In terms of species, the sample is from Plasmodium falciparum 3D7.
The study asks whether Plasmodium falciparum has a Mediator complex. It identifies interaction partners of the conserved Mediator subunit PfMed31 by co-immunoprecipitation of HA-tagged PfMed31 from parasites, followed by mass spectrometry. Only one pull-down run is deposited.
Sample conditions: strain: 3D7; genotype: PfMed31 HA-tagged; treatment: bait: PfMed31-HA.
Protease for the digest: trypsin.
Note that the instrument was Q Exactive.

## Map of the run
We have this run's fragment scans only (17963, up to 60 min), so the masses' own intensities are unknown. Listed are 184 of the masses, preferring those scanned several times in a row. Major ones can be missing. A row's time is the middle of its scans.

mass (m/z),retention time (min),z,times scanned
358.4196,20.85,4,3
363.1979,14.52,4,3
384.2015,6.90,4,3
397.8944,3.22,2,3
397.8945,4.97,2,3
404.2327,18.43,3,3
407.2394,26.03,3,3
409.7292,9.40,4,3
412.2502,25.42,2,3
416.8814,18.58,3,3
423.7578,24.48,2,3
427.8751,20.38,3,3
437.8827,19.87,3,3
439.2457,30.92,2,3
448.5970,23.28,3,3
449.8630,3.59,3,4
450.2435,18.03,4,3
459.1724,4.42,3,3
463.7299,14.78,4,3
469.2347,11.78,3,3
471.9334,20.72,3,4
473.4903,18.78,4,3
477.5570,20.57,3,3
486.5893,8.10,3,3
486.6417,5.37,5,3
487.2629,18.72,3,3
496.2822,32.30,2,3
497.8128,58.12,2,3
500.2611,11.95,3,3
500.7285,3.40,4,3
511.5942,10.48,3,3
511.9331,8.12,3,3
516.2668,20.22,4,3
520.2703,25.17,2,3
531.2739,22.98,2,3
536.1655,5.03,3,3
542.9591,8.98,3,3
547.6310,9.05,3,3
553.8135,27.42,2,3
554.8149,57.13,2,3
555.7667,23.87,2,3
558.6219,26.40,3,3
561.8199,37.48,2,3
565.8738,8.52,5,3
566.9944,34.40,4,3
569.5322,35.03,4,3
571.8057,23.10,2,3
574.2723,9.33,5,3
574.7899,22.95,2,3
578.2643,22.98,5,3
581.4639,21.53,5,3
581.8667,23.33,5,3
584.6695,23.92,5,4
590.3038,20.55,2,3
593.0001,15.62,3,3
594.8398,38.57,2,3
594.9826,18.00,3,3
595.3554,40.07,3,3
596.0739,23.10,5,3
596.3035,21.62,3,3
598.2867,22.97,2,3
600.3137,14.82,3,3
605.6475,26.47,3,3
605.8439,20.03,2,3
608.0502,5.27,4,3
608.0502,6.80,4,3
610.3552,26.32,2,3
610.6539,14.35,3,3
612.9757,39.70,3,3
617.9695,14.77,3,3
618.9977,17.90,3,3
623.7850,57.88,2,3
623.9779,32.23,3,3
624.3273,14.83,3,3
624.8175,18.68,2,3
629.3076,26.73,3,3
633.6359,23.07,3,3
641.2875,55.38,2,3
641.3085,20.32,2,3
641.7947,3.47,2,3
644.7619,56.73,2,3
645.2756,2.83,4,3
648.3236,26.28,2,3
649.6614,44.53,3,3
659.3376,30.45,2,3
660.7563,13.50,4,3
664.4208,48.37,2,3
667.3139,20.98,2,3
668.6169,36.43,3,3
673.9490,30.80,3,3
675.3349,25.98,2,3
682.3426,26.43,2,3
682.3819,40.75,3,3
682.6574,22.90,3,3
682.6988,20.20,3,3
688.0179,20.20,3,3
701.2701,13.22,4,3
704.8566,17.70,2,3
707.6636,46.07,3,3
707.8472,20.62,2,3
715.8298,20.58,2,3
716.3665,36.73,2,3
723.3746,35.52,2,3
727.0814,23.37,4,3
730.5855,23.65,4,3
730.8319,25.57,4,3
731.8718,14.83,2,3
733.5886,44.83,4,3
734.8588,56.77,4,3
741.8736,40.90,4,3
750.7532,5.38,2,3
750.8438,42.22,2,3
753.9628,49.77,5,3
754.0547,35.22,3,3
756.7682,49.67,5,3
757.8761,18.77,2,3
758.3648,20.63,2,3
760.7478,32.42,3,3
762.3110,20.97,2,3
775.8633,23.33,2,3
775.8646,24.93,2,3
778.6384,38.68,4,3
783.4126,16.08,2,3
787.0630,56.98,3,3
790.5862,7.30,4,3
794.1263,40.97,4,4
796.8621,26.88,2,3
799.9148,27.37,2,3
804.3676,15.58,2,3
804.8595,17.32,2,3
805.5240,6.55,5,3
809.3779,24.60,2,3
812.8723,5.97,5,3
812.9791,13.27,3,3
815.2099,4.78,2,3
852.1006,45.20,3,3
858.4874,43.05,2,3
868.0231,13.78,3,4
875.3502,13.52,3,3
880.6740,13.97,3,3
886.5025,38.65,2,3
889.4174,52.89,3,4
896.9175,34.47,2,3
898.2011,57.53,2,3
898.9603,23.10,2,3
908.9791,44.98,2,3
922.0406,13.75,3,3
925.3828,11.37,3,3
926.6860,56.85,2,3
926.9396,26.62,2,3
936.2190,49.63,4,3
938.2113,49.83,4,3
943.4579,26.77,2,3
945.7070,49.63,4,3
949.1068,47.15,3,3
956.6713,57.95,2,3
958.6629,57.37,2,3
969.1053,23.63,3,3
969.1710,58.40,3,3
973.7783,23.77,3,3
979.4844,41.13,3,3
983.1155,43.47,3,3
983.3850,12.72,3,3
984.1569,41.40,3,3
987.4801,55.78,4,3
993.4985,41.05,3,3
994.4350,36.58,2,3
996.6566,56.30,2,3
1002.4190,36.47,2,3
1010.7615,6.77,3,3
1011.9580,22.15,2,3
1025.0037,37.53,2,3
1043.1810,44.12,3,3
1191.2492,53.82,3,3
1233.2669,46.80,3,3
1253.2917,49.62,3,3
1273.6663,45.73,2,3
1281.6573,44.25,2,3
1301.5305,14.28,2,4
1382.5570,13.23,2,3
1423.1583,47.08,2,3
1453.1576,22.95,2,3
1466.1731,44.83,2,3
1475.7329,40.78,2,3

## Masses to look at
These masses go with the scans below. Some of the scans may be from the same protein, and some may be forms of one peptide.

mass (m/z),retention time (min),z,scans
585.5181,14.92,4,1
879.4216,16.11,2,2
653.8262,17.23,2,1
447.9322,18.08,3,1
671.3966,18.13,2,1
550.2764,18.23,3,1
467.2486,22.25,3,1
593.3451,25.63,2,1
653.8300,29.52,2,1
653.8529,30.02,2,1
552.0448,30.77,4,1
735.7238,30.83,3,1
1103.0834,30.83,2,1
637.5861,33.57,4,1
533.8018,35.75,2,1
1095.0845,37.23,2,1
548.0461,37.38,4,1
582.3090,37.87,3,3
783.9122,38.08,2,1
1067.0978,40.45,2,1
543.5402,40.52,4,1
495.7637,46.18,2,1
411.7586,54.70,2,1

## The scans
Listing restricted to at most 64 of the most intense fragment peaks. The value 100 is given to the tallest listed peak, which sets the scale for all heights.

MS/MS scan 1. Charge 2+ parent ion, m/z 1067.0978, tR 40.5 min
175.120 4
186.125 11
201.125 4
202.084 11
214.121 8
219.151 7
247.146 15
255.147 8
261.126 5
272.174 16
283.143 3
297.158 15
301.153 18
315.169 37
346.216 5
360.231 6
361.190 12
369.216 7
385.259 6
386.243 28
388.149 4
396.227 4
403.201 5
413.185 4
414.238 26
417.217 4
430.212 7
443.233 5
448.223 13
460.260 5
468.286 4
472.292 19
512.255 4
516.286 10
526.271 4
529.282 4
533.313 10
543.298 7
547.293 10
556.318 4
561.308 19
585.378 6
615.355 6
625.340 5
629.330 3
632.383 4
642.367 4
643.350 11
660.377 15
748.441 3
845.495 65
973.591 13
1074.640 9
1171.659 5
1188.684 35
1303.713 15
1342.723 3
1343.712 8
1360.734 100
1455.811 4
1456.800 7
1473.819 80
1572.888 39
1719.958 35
Ions assigned: 1360.734 y12, 1473.819 y13, 845.495 y7, 1572.888 y14, 315.169 b3, 1719.958 y15, 1188.684 y10, 386.243 a4, 414.238 b4, 472.292 y4, 561.308 b5, 301.153 int(SNV), 272.174 y2, 247.146 int(VF), 1303.713 y11, 660.377 b6, 297.158 b3-H2O, 973.591 y8, 448.223 int(SNVF), 361.190 int(NVF), 643.350 b6-NH3, 186.125 int(NV-CO), 202.084 int(SN), 533.313 a5, 1074.640 y9, 1343.712 y12-NH3, 255.147 y2-NH3, 214.121 int(NV), 1456.800 y13-NH3, 219.151 int(VF-CO), 543.298 b5-H2O, 385.259 y3, 360.231 int(FVI), 585.378 y5, 1171.659 y10-NH3, 346.216 int(VFV), 261.126 int(PY), 460.260 int(NVFV), 201.125 b2, 642.367 b6-H2O, 175.120 y1, 632.383 a6, 388.149 int(GDNT), 396.227 b4-H2O, 1455.811 y13-H2O, 283.143 int(SNV-H2O), 1342.723 y12-H2O, 748.441 y6
Peptide matches:
  LSNVFVIGDNTKPYISLPR, 90%
From: 40S ribosomal protein S4 (PF3D7_1105400, Q8IIU8)

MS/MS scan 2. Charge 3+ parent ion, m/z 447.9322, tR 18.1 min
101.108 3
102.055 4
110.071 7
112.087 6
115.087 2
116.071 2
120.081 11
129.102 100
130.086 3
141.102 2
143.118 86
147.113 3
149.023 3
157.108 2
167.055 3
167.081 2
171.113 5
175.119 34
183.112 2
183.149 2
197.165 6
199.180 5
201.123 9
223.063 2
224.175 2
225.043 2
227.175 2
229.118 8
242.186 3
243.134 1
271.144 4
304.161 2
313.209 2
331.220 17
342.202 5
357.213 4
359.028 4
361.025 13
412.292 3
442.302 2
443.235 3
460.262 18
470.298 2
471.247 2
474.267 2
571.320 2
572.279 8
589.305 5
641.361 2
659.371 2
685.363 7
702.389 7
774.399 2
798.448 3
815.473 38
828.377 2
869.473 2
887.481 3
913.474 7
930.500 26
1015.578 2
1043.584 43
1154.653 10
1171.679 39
Ions assigned: 143.118 a2, 1043.584 y8, 1171.679 y9, 815.473 y6, 175.119 y1, 930.500 y7, 460.262 y3, 331.220 y2, 1154.653 y9-NH3, 201.123 int(LD-CO), 229.118 int(LD), 572.279 y4-NH3, 702.389 y5, 685.363 y5-NH3, 913.474 y7-NH3, 112.087 imm R-NH3, 199.180 int(II-CO), 342.202 int(LDI), 171.113 b2, 589.305 y4, 102.055 imm E, 357.213 int(KLD), 101.108 imm K, 443.235 y3-NH3, 242.186 int(IK), 798.448 y6-NH3, 412.292 b4, 313.209 y2-H2O, 157.108 y1-H2O, 227.175 int(II), 470.298 int(IKLD), 141.102 b3-H2O^2+, 471.247 int(DIIE), 243.134 int(IE)
Peptide matches:
  GIKLDIIEERR, 99%
From: 40S ribosomal protein S4 (PF3D7_1105400, Q8IIU8)

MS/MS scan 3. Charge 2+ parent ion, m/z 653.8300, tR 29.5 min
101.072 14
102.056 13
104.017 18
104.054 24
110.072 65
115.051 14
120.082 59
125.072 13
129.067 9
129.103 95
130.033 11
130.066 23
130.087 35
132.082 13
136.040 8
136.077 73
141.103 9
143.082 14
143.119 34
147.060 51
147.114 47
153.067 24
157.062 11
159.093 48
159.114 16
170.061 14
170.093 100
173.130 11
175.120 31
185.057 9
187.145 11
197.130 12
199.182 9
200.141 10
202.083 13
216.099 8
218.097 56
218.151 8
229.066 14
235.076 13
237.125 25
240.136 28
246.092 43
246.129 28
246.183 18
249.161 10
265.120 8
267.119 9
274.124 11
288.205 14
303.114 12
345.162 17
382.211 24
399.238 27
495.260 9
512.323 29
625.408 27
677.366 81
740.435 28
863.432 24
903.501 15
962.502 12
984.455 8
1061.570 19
Ions assigned: 129.103 y1-H2O, 136.077 imm Y, 110.072 imm H, 218.097 a2, 147.114 y1, 246.092 b2, 130.087 y1-NH3, 512.323 y4, 740.435 y6, 625.408 y5, 399.238 y3, 382.211 y3-NH3, 104.054 imm M, 1061.570 y9, 246.183 y2, 903.501 y7, 229.066 b2-NH3, 303.114 b3, 495.260 int(DIIH[Oxidation])
Peptide matches:
  NMGTYDIIH[Oxidation]VK, 90%
From: 40S ribosomal protein S4 (PF3D7_1105400, Q8IIU8)

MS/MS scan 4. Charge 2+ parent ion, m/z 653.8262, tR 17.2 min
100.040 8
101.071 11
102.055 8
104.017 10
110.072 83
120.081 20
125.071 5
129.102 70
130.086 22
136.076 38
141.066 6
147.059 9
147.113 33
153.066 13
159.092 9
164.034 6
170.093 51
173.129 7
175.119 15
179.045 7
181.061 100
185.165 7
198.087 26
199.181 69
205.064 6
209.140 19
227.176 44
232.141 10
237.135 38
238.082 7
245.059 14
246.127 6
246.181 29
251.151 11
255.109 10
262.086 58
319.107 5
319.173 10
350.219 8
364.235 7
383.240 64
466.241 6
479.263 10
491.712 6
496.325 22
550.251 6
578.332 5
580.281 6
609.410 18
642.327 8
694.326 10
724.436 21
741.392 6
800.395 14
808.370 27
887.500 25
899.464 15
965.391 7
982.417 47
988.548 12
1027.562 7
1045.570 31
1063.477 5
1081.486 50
Ions assigned: 110.072 imm H, 129.102 y1-H2O, 383.240 y3, 262.086 b2, 136.076 imm Y, 147.113 y1, 1045.570 y9, 246.181 y2, 198.087 b2-CH4SO, 887.500 y7, 496.325 y4, 130.086 y1-NH3, 724.436 y6, 609.410 y5, 245.059 b2-NH3, 988.548 y8, 479.263 int(DIIH), 255.109 b3-CH4SO, 350.219 int(IHV), 364.235 int(IIH), 1027.562 y9-H2O, 319.107 b3
Peptide matches:
  NM[Oxidation]GTYDIIHVK, 99%
From: 40S ribosomal protein S4 (PF3D7_1105400, Q8IIU8)

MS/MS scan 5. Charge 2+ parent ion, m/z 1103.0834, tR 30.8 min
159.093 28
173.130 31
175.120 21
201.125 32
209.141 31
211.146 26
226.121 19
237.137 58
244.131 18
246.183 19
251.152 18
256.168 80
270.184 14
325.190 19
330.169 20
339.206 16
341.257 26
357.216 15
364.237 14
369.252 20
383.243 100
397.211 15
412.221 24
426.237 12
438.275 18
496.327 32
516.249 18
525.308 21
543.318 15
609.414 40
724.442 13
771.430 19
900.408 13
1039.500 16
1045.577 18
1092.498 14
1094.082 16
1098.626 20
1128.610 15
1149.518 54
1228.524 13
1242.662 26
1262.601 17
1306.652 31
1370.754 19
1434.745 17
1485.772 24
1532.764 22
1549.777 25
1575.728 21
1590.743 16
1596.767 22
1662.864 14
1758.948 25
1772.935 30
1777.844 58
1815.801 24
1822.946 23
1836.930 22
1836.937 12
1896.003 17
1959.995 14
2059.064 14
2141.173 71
Compared with scan 4, this peptide measures about 898.51 Da heavier. Shared peaks include that scan's y2, y3, y4, y5, y6 and y9.
Ions assigned: 383.243 y3, 256.168 b3, 609.414 y5, 496.327 y4, 1306.652 y11, 1772.935 y16-CH4SO, 1242.662 y11-CH4SO, 341.257 a4, 1758.948 b17-CH4SO, 1549.777 y13, 1485.772 y13-CH4SO, 1822.946 b17, 1596.767 b15, 1532.764 y13-NH3, 1836.930 y16, 525.308 b6-H2O, 369.252 b4, 246.183 y2, 1370.754 y12-CH4SO, 771.430 b8, 1045.577 y9, 438.275 b5-H2O, 1434.745 y12, 1896.003 b18-CH4SO, 1094.082 precursor-H2O^2+, 357.216 int(IDK), 543.318 b6, 1128.610 y10-CH4SO, 364.237 int(IIH), 270.184 int(GVI), 1959.995 b18, 1662.864 y14, 2059.064 b19, 724.442 y6
Peptide matches:
  VGVISSIDKNM[Oxidation]GTYDIIHVK, 99%
From: 40S ribosomal protein S4 (PF3D7_1105400, Q8IIU8)

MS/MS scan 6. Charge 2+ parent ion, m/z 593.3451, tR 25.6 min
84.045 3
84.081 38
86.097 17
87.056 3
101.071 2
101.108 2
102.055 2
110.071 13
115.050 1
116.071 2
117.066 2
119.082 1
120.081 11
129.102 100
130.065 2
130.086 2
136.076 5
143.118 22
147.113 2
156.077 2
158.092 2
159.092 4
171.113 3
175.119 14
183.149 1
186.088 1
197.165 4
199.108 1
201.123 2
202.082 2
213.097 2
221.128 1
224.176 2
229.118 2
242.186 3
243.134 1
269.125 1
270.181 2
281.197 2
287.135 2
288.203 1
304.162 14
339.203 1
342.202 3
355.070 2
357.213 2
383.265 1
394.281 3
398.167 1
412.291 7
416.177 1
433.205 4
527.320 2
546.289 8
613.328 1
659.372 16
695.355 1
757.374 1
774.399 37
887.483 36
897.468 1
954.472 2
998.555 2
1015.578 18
Relative to scan 2, the neutral mass is about 156.10 Da lighter. Shared peaks include scan 2's b2, b4 and y1. Shifted by that mass: scan 2's y3 to 304.162 (y2 here), y4 to 433.205 (y3 here), y5 to 546.289 (y4 here), y6 to 659.372 (y5 here), y7 to 774.399 (y6 here).
Ions assigned: 84.081 imm K-NH3, 774.399 y6, 887.483 y7, 143.118 a2, 1015.578 y8, 86.097 imm L/I, 659.372 y5, 175.119 y1, 304.162 y2, 546.289 y4, 412.291 b4, 433.205 y3, 394.281 b4-H2O, 242.186 int(IK), 342.202 int(LDI), 84.045 imm E-H2O, 171.113 b2, 527.320 b5, 357.213 int(KLD), 229.118 int(LD), 998.555 y8-NH3, 101.108 imm K, 281.197 b3-H2O, 287.135 y2-NH3, 158.092 y1-NH3, 201.123 int(LD-CO), 102.055 imm E, 416.177 y3-NH3, 243.134 int(IE), 757.374 y6-NH3
Peptide matches:
  GIKLDIIEER, 99%
From: 40S ribosomal protein S4 (PF3D7_1105400, Q8IIU8)

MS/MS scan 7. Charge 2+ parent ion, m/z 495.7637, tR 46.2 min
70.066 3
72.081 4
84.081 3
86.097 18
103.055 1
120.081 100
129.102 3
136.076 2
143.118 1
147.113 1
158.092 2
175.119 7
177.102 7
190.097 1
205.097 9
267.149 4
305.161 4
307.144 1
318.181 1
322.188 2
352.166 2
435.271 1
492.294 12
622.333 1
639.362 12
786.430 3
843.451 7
Ions assigned: 120.081 imm F, 86.097 imm L/I, 492.294 y4, 639.362 y5, 205.097 b2, 843.451 y7, 175.119 y1, 177.102 a2, 305.161 y2-NH3, 786.430 y6, 352.166 b3, 322.188 y2, 158.092 y1-NH3, 435.271 y3, 318.181 int(FGI), 622.333 y5-NH3
Peptide matches:
  FGFFGIFR, 99%
From: Rhoptry neck protein 3 (PF3D7_1252100, Q8I4R5)

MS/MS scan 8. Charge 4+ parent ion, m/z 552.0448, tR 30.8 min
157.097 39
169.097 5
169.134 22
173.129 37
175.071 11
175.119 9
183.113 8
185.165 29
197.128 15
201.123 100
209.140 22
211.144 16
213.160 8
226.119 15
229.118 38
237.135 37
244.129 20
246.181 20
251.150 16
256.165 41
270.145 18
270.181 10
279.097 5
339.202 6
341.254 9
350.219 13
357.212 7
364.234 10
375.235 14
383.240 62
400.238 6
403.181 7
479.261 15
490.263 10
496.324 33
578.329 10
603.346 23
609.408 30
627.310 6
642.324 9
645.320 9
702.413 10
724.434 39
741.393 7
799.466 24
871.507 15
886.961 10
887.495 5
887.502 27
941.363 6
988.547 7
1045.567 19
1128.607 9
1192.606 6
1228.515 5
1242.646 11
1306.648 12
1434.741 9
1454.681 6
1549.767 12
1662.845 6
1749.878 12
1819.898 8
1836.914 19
The same neutral mass as scan 5, at another charge and at about the same time. The peaks in common include scan 5's y5, y6, y9, y11, y12, y13, y14 and y16.
Ions assigned: 383.240 y3, 256.165 b3, 157.097 b2, 724.434 y6, 496.324 y4, 609.408 y5, 887.502 y7, 246.181 y2, 1836.914 y16, 1045.567 y9, 479.261 int(DIIH), 350.219 int(IHV), 1549.767 y13, 1306.648 y11, 1749.878 y15, 1242.646 y11-CH4SO, 364.234 int(IIH), 270.181 int(GVI), 1434.741 y12, 1128.607 y10-CH4SO, 1819.898 y16-NH3, 988.547 y8, 403.181 int(SSID), 357.212 int(IDK), 1192.606 y10, 1662.845 y14
Peptide matches:
  VGVISSIDKNM[Oxidation]GTYDIIHVK, 99%
From: 40S ribosomal protein S4 (PF3D7_1105400, Q8IIU8)

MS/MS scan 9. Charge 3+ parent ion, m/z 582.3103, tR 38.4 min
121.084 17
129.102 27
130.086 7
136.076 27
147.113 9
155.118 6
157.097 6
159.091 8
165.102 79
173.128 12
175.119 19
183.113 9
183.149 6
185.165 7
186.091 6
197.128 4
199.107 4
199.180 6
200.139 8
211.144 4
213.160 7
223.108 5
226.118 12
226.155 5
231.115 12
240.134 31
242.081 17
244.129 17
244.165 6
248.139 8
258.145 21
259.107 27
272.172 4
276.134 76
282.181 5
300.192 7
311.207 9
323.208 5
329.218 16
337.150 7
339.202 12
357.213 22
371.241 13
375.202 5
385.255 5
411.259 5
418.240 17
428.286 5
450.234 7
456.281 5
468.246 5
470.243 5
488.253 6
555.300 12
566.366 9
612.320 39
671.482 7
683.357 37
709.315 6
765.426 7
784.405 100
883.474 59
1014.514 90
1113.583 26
Ions assigned: 784.405 y8, 1014.514 y10, 276.134 b2, 883.474 y9, 612.320 y6, 683.357 y7, 240.134 int(GSL-H2O), 259.107 b2-NH3, 129.102 int(VG-CO), 1113.583 y11, 357.213 int(VGSL), 258.145 int(GSL), 175.119 y1, 418.240 y4, 244.129 int(VGS), 231.115 int(VM), 555.300 y5, 226.118 int(VGS-H2O), 248.139 a2, 185.165 int(LV-CO), 300.192 int(SLV), 213.160 int(LV), 157.097 int(VG), 375.202 b3, 282.181 int(SLV-H2O)
Peptide matches:
  FQVGSLVMVTAGHSVGR, 99%
From: 40S ribosomal protein S4 (PF3D7_1105400, Q8IIU8)

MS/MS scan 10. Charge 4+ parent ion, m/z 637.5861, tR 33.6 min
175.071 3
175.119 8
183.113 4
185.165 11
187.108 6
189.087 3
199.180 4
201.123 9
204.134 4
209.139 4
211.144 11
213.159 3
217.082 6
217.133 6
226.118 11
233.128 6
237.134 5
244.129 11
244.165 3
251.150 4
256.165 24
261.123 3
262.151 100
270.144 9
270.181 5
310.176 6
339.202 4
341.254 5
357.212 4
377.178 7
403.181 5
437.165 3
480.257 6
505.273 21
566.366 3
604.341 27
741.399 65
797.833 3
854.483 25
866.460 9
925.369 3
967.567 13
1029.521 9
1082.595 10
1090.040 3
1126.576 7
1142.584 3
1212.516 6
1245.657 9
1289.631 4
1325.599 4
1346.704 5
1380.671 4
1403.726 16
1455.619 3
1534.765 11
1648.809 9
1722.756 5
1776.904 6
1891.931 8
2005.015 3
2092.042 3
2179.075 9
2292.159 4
Relative to scan 5, the neutral mass is about 342.16 Da heavier. The peaks in common include that scan's b3. Shifted by that mass: scan 5's y11 to 1648.809 (y14 here), y12 to 1776.904 (y15 here), y13 to 1891.931 (y16 here), y14 to 2005.015 (y17 here), y16 to 2179.075 (y19 here).
Ions assigned: 262.151 y2, 741.399 y6, 604.341 y5, 854.483 y7, 256.165 b3, 505.273 y4, 1403.726 y12, 967.567 y8, 244.129 int(DK), 185.165 int(VI-CO), 1534.765 y13, 1082.595 y9, 201.123 int(IS), 1648.809 y14, 1245.657 y10, 2179.075 y19, 1891.931 y16, 175.119 y1, 377.178 y3, 480.257 int(HVKD), 1776.904 y15, 403.181 int(SSID), 237.134 int(HV), 1346.704 y11, 270.181 int(GVI), 2292.159 y20, 209.139 int(HV-CO), 251.150 int(IH), 183.113 int(IS-H2O), 357.212 int(IDK), 213.159 int(VI), 2092.042 y18, 175.071 int(SS), 437.165 int(GTYD), 2005.015 y17, 1090.040 y19^2+
Peptide matches:
  VGVISSIDKNMGTYDIIHVKDSR, 99%
From: 40S ribosomal protein S4 (PF3D7_1105400, Q8IIU8)

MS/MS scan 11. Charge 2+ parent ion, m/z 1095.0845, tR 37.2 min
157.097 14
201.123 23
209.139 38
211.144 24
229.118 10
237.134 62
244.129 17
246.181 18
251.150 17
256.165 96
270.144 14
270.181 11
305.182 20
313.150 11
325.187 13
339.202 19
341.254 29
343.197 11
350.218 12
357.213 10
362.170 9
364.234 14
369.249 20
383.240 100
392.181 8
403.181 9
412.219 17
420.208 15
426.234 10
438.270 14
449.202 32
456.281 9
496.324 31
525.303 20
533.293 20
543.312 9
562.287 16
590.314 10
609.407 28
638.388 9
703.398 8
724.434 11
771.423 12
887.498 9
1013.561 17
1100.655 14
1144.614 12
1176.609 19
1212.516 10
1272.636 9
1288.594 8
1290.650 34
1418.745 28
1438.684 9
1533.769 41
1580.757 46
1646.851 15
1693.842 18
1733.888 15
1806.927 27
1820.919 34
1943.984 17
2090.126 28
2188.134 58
Relative to scan 8, the neutral mass is about 16.00 Da lighter. Shared peaks include that scan's b2, b3, y2, y3, y4, y5, y6 and y7. Moved by the same mass: that scan's y10 to 1176.609, y11 to 1290.650, y12 to 1418.745, y13 to 1533.769, y14 to 1646.851.
Ions assigned: 383.240 y3, 256.165 b3, 237.134 int(HV), 1580.757 b15, 1533.769 y13, 209.139 int(HV-CO), 1820.919 y16, 1290.650 y11, 496.324 y4, 341.254 a4, 609.407 y5, 1418.745 y12, 1806.927 b17, 201.123 int(IS), 369.249 b4, 525.303 b6-H2O, 1176.609 y10, 246.181 y2, 1693.842 b16, 1943.984 b18, 1013.561 b10, 244.129 int(DK), 251.150 int(IH), 1646.851 y14, 1733.888 y15, 157.097 b2, 364.234 int(IIH), 438.270 b5-H2O, 350.218 int(IHV), 771.423 b8, 270.181 int(GVI), 724.434 y6, 229.118 int(ID), 357.213 int(IDK), 456.281 b5, 1272.636 y11-H2O, 403.181 int(SSID), 638.388 b7-H2O, 543.312 b6, 887.498 y7, 392.181 int(YDI)
Peptide matches:
  VGVISSIDKNMGTYDIIHVK, 99%
From: 40S ribosomal protein S4 (PF3D7_1105400, Q8IIU8)

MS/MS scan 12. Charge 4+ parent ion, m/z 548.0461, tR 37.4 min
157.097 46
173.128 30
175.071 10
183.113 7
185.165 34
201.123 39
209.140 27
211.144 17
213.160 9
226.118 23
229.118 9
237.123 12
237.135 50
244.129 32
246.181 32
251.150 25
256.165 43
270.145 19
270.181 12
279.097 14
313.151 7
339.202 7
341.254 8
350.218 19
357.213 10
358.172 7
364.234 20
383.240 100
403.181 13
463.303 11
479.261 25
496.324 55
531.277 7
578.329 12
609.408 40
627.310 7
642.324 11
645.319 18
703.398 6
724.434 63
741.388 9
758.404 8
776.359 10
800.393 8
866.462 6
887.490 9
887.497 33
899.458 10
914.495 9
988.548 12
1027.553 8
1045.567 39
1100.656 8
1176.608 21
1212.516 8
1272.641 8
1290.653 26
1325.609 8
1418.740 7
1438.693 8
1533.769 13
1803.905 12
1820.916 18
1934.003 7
The same neutral mass as scan 11, in a different charge state and at about the same time. Recurring here: scan 11's y5, y6, y7, y10, y11, y12, y13 and y16.
Ions assigned: 383.240 y3, 724.434 y6, 496.324 y4, 237.135 int(HV), 157.097 b2, 256.165 b3, 609.408 y5, 1045.567 y9, 201.123 int(IS), 185.165 int(VI-CO), 887.497 y7, 244.129 int(DK), 246.181 y2, 173.128 int(IS-CO), 209.140 int(HV-CO), 1290.653 y11, 251.150 int(IH), 479.261 int(DIIH), 1176.608 y10, 364.234 int(IIH), 350.218 int(IHV), 1820.916 y16, 279.097 int(YD), 403.181 int(SSID), 1533.769 y13, 1803.905 y16-NH3, 988.548 y8, 270.181 int(GVI), 463.303 int(IIHV), 357.213 int(IDK), 175.071 int(SS), 213.160 int(VI), 229.118 int(ID), 1272.641 y11-H2O, 1027.553 y9-H2O, 183.113 int(IS-H2O), 1418.740 y12, 358.172 int(DKN), 1934.003 y17
Peptide matches:
  VGVISSIDKNMGTYDIIHVK, 99%
From: 40S ribosomal protein S4 (PF3D7_1105400, Q8IIU8)

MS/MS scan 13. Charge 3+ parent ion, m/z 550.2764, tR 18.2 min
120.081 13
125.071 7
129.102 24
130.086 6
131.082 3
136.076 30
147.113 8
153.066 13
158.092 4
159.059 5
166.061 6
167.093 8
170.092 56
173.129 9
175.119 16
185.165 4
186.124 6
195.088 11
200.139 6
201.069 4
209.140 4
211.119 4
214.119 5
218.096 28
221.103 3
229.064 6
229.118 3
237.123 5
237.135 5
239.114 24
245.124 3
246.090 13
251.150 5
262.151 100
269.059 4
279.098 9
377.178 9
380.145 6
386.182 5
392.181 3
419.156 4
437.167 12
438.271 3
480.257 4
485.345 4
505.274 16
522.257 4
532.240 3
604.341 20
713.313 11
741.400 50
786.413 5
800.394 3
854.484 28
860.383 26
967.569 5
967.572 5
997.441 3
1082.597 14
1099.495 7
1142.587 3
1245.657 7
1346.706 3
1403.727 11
Compared with scan 10, the neutral mass is about 898.51 Da lighter. Shared peaks include scan 10's y5, y6, y7, y8, y9, y10, y11 and y12.
Ions assigned: 262.151 y2, 741.400 y6, 136.076 imm Y, 854.484 y7, 218.096 a2, 604.341 y5, 505.274 y4, 175.119 y1, 1082.597 y9, 246.090 b2, 437.167 int(GTYD), 1403.727 y12, 279.098 int(YD), 377.178 y3, 1245.657 y10, 229.064 b2-NH3, 380.145 int(TYD), 967.569 y8, 237.135 int(HV), 251.150 int(IH), 209.140 int(HV-CO), 158.092 y1-NH3, 480.257 int(HVKD), 229.118 int(DI), 1346.706 y11, 392.181 int(YDI), 245.124 y2-NH3
Peptide matches:
  NMGTYDIIHVKDSR, 99%
From: 40S ribosomal protein S4 (PF3D7_1105400, Q8IIU8)

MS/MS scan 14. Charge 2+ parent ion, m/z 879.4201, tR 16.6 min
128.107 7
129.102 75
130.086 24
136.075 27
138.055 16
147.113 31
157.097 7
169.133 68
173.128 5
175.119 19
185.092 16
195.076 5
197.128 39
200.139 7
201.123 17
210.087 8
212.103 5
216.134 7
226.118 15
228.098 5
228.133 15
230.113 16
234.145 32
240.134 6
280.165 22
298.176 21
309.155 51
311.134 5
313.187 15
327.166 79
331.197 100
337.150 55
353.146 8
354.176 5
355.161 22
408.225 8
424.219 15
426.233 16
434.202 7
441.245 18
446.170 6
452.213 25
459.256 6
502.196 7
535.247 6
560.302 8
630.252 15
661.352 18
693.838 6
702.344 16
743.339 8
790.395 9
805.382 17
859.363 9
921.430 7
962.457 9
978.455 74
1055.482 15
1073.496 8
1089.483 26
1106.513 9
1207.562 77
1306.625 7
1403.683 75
Ions assigned: none made
Peptide matches: none found

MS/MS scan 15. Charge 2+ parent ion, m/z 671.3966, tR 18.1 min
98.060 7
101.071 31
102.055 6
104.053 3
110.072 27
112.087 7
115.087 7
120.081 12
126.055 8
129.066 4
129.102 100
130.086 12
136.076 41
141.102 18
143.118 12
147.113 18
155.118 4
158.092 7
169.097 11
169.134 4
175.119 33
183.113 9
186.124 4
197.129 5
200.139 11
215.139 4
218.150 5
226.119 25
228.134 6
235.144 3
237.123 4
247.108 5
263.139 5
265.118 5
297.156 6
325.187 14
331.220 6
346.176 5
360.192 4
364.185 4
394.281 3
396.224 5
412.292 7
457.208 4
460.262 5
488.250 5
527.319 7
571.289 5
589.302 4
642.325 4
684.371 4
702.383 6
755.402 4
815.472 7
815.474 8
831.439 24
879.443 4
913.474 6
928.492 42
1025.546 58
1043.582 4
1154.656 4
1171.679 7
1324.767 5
The same neutral mass as scan 2, in a different charge state and at about the same time. The peaks in common include that scan's y1, y2, y3, y4, y5, y6, y8 and y9.
Ions assigned: 175.119 y1, 143.118 a2, 815.474 y6, 527.319 b5, 1171.679 y9, 158.092 y1-NH3, 412.292 b4, 112.087 imm R-NH3, 913.474 y7-NH3, 331.220 y2, 102.055 imm E, 702.383 y5, 460.262 y3, 1043.582 y8, 1154.656 y9-NH3, 589.302 y4, 394.281 b4-H2O
Peptide matches:
  GIKLDIIEERR, 99%
From: 40S ribosomal protein S4 (PF3D7_1105400, Q8IIU8)

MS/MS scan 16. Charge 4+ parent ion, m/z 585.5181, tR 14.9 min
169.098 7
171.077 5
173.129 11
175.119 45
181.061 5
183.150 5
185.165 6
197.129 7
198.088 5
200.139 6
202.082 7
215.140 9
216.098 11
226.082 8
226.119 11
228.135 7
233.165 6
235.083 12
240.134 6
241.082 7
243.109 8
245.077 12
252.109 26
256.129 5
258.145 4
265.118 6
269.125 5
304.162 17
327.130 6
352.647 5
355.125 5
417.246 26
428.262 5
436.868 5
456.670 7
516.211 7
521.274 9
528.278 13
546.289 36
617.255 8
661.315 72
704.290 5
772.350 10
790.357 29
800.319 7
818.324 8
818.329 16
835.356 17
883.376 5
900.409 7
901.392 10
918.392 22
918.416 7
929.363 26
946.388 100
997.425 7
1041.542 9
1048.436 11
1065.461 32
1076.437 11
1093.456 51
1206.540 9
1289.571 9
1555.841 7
Ions assigned: 946.388 b8, 661.315 y5, 1093.456 b9, 175.119 y1, 546.289 y4, 1065.461 a9, 790.357 y6, 252.109 b2, 417.246 y3, 929.363 b8-NH3, 918.392 a8, 304.162 y2, 818.329 b7, 528.278 y4-H2O, 245.077 int(ED), 235.083 b2-NH3, 216.098 int(TN), 1076.437 b9-NH3, 772.350 y6-H2O, 901.392 y7-NH3, 1289.571 b11-H2O, 1206.540 b10, 215.140 int(IT), 243.109 int(NQ), 617.255 b5, 900.409 y7-H2O, 202.082 int(SN), 197.129 int(IT-H2O), 918.416 y7, 800.319 b7-H2O, 352.647 b6^2+, 704.290 b6, 198.088 int(TN-H2O)
Peptide matches:
  NHNNHSNQFITNQEDELER, 99%
From: RNA-binding protein, putative (PF3D7_0728900, C0H4P9)

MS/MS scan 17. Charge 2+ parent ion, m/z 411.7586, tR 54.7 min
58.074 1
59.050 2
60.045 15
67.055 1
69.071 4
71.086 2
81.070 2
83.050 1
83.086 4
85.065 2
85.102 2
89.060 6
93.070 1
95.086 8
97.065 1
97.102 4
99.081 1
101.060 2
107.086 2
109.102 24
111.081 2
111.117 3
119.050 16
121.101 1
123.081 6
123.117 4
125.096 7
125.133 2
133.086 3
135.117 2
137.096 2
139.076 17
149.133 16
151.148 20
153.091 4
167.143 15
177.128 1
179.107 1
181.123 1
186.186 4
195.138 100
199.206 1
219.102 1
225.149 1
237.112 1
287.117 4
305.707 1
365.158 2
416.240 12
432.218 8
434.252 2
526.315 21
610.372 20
Ions assigned: none made
Peptide matches: no reliable match

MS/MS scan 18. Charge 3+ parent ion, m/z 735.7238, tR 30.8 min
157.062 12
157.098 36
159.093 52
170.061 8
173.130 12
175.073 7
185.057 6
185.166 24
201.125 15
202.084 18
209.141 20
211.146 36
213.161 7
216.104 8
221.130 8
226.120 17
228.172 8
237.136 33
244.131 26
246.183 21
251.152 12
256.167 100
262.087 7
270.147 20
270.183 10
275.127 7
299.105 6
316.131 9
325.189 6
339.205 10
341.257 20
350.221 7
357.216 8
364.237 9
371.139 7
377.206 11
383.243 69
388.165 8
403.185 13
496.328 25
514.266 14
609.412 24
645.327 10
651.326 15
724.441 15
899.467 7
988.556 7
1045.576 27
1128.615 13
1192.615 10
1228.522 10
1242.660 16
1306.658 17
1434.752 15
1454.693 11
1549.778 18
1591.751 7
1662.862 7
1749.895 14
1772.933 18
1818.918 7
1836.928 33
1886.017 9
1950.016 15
The same neutral mass as scan 8, at another charge and at about the same time. The peaks in common include that scan's y9, y10, y11, y12, y13, y14, y15 and y16.
Ions assigned: 256.167 b3, 383.243 y3, 157.098 b2, 237.136 int(HV), 1836.928 y16, 1045.576 y9, 244.131 int(DK), 496.328 y4, 609.412 y5, 185.166 int(VI-CO), 246.183 y2, 209.141 int(HV-CO), 1772.933 y16-CH4SO, 1549.778 y13, 1306.658 y11, 1242.660 y11-CH4SO, 201.125 int(IS), 1434.752 y12, 724.441 y6, 651.326 b13-NH3^2+, 1950.016 y17, 1749.895 y15, 1128.615 y10-CH4SO, 403.185 int(SSID), 173.130 int(IS-CO), 251.152 int(IH), 157.062 int(SS-H2O), 1192.615 y10, 270.183 int(GVI), 1886.017 y17-CH4SO, 364.237 int(IIH), 357.216 int(IDK), 228.172 a3, 350.221 int(IHV), 988.556 y8, 262.087 int(NM[Oxidation]), 1818.918 y16-H2O, 1662.862 y14, 213.161 int(VI), 175.073 int(SS)
Peptide matches:
  VGVISSIDKNM[Oxidation]GTYDIIHVK, 99%
From: 40S ribosomal protein S4 (PF3D7_1105400, Q8IIU8)

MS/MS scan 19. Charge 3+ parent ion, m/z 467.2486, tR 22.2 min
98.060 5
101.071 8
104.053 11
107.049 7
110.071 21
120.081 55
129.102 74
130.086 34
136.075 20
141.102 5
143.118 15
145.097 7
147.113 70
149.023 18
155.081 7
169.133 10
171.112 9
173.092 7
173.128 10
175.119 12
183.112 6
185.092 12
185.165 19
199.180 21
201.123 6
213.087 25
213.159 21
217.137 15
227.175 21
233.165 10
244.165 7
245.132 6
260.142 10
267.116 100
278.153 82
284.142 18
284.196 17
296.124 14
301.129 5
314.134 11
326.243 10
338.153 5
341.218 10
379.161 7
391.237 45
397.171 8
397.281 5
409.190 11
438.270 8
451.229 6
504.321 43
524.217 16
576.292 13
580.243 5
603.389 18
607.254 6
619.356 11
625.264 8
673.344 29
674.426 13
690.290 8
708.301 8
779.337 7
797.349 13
Ions assigned: none made
Peptide matches: no reliable match

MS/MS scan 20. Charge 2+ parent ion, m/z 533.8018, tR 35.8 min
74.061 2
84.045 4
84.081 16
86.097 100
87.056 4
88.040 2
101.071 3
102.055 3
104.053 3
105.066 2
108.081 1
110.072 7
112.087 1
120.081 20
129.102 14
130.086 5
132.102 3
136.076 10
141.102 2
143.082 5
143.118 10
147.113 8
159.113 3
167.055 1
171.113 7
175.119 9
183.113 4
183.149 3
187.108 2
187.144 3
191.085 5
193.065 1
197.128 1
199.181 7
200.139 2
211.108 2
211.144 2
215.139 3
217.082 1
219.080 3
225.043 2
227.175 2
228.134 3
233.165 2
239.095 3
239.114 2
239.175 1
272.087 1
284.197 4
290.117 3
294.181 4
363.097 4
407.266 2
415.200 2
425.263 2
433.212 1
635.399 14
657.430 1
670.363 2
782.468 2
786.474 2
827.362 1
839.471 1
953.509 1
Ions assigned: 86.097 imm L/I, 120.081 imm F, 84.081 imm K-NH3, 129.102 y1-H2O, 147.113 y1, 199.181 int(LI-CO), 191.085 int(SM-CO), 130.086 y1-NH3, 294.181 y2, 87.056 imm N, 228.134 b2, 215.139 int(TL), 104.053 imm M, 187.144 int(TL-CO), 219.080 int(SM), 227.175 int(LI), 74.061 imm T, 211.108 b2-NH3, 200.139 a2, 407.266 y3, 433.212 int(SMTL), 839.471 y7, 197.128 int(TL-H2O), 953.509 y8
Peptide matches:
  INSMTLIFK, 99%
From: RNA-binding protein, putative (PF3D7_0728900, C0H4P9)

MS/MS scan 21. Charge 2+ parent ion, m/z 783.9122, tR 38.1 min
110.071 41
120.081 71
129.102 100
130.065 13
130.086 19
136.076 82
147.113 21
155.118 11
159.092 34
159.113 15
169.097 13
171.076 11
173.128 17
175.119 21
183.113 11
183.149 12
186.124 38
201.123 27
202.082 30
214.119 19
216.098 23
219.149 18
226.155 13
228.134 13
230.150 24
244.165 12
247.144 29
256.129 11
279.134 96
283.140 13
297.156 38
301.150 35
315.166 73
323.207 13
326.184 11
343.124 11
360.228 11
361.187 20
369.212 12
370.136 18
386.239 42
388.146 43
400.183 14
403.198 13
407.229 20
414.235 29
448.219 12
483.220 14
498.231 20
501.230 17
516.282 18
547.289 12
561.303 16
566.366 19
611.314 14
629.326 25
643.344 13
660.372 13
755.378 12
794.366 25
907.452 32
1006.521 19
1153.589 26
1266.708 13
Compared with scan 1, this peptide measures about 566.37 Da lighter. The peaks in common include that scan's b2, b3, b4, b5 and b6. Moved by the same mass: scan 1's y8 to 407.229 (y3 here), y12 to 794.366 (y7 here), y13 to 907.452 (y8 here), y14 to 1006.521 (y9 here), y15 to 1153.589 (y10 here).
Ions assigned: 279.134 y2, 136.076 imm Y, 315.166 b3, 120.081 imm F, 388.146 int(GDNT), 386.239 a4, 297.156 b3-H2O, 301.150 int(SNV), 907.452 y8, 414.235 b4, 201.123 b2, 1153.589 y10, 794.366 y7, 361.187 int(NVF), 407.229 y3, 1006.521 y9, 173.128 a2, 561.303 b5, 400.183 int(IGDN), 643.344 b6-NH3, 660.372 b6, 283.140 int(SNV-H2O), 448.219 int(SNVF), 183.113 b2-H2O, 360.228 int(FVI)
Peptide matches:
  LSNVFVIGDNTKPY, 99%
From: 40S ribosomal protein S4 (PF3D7_1105400, Q8IIU8)

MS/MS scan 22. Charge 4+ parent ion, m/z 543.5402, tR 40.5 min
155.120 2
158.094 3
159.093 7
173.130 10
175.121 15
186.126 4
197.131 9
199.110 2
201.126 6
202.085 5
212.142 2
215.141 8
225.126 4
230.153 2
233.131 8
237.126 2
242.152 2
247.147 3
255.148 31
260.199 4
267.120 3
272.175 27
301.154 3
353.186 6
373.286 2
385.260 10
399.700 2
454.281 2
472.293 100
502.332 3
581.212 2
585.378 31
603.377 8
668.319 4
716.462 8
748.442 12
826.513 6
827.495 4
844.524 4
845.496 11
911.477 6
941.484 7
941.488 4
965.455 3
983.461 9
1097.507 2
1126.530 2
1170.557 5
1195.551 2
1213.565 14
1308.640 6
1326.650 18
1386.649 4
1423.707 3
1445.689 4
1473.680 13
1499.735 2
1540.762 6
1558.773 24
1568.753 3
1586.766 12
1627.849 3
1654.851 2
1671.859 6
Relative to scan 1, the neutral mass is about 37.95 Da heavier. Recurring here: scan 1's b2, y1, y2, y3, y4, y5, y6 and y7.
Ions assigned: 472.293 y4, 255.148 y2-NH3, 585.378 y5, 272.175 y2, 1558.773 a14, 1326.650 b12, 175.121 y1, 748.442 y6, 1586.766 b14, 845.496 y7, 385.260 y3, 173.130 a2, 983.461 b9, 941.484 b17-H2O^2+, 1308.640 b12-H2O, 201.126 b2, 202.085 int(SN), 301.154 int(SNV), 1423.707 b13, 158.094 y1-NH3, 965.455 b9-H2O, 1568.753 b14-H2O, 247.147 int(VF), 212.142 int(TK-H2O), 230.153 int(TK), 454.281 y4-H2O, 1097.507 b10
Peptide matches:
  LSNVFVIGDNTKPYISLPR + a potassium ion in place of a proton (+37.956 Da) (site open), 90%
From: 40S ribosomal protein S4 (PF3D7_1105400, Q8IIU8)

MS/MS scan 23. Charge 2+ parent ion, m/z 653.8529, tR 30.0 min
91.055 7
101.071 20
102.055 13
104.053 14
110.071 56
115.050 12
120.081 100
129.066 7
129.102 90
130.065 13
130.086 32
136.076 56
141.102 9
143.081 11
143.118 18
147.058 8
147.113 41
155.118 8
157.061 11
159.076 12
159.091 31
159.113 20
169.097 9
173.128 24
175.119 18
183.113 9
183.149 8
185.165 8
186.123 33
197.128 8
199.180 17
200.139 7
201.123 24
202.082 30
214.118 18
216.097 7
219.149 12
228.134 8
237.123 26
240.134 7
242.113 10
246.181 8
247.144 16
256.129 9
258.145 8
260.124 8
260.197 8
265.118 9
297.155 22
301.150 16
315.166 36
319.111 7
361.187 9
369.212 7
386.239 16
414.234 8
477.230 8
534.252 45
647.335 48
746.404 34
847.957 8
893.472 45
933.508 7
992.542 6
Compared with scan 21, this peptide measures about 260.12 Da lighter. The peaks in common include scan 21's b2, b3 and b4. Moved by the same mass: scan 21's y3 to 147.113 (y1 here), y7 to 534.252 (y5 here), y8 to 647.335 (y6 here), y9 to 746.404 (y7 here), y10 to 893.472 (y8 here).
Ions assigned: 120.081 imm F, 129.102 y1-H2O, 647.335 y6, 534.252 y5, 893.472 y8, 147.113 y1, 315.166 b3, 746.404 y7, 130.086 y1-NH3, 173.128 a2, 201.123 b2, 297.155 b3-H2O, 386.239 a4, 301.150 int(SNV), 183.113 b2-H2O, 361.187 int(NVF), 477.230 y4, 414.234 b4, 992.542 y9
Peptide matches:
  LSNVFVIGDNTK, 99%
From: 40S ribosomal protein S4 (PF3D7_1105400, Q8IIU8)

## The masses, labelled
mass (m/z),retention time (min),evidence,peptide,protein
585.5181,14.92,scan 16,NHNNHSNQFITNQEDELER,"RNA-binding protein, putative (C0H4P9)"
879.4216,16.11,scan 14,not assigned,-
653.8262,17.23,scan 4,NM[Oxidation]GTYDIIHVK,40S ribosomal protein S4 (Q8IIU8)
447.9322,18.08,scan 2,GIKLDIIEERR,40S ribosomal protein S4 (Q8IIU8)
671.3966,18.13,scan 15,GIKLDIIEERR,40S ribosomal protein S4 (Q8IIU8)
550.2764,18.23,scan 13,NMGTYDIIHVKDSR,40S ribosomal protein S4 (Q8IIU8)
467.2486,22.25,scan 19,not assigned,-
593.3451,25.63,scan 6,GIKLDIIEER,40S ribosomal protein S4 (Q8IIU8)
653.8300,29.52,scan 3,NMGTYDIIH[Oxidation]VK,40S ribosomal protein S4 (Q8IIU8)
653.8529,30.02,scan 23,LSNVFVIGDNTK,40S ribosomal protein S4 (Q8IIU8)
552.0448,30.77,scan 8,VGVISSIDKNM[Oxidation]GTYDIIHVK,40S ribosomal protein S4 (Q8IIU8)
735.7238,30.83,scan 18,VGVISSIDKNM[Oxidation]GTYDIIHVK,40S ribosomal protein S4 (Q8IIU8)
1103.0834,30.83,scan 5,VGVISSIDKNM[Oxidation]GTYDIIHVK,40S ribosomal protein S4 (Q8IIU8)
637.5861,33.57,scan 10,VGVISSIDKNMGTYDIIHVKDSR,40S ribosomal protein S4 (Q8IIU8)
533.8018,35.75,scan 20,INSMTLIFK,"RNA-binding protein, putative (C0H4P9)"
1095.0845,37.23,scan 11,VGVISSIDKNMGTYDIIHVK,40S ribosomal protein S4 (Q8IIU8)
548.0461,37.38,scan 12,VGVISSIDKNMGTYDIIHVK,40S ribosomal protein S4 (Q8IIU8)
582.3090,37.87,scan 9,FQVGSLVMVTAGHSVGR,40S ribosomal protein S4 (Q8IIU8)
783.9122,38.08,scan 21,LSNVFVIGDNTKPY,40S ribosomal protein S4 (Q8IIU8)
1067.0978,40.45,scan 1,LSNVFVIGDNTKPYISLPR,40S ribosomal protein S4 (Q8IIU8)
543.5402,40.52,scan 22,LSNVFVIGDNTKPYISLPR with a potassium ion in place of a proton (+37.956 Da) (unlocalised),40S ribosomal protein S4 (Q8IIU8)
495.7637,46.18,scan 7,FGFFGIFR,Rhoptry neck protein 3 (Q8I4R5)
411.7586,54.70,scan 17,not assigned,-

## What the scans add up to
- Scans 1, 2, 3, 4, 5, 6, 8, 9, 10, 11, 12, 13, 15, 18, 21, 22 and 23: 10 peptides of 40S ribosomal protein S4 (PF3D7_1105400, Q8IIU8). These scans cover residues 175-214, 222-240 and 243-253 of its 261 residues.
- Scans 16 and 20: 2 peptides of RNA-binding protein, putative (PF3D7_0728900, C0H4P9). These scans cover residues 72-80 and 158-176 of its 492 residues.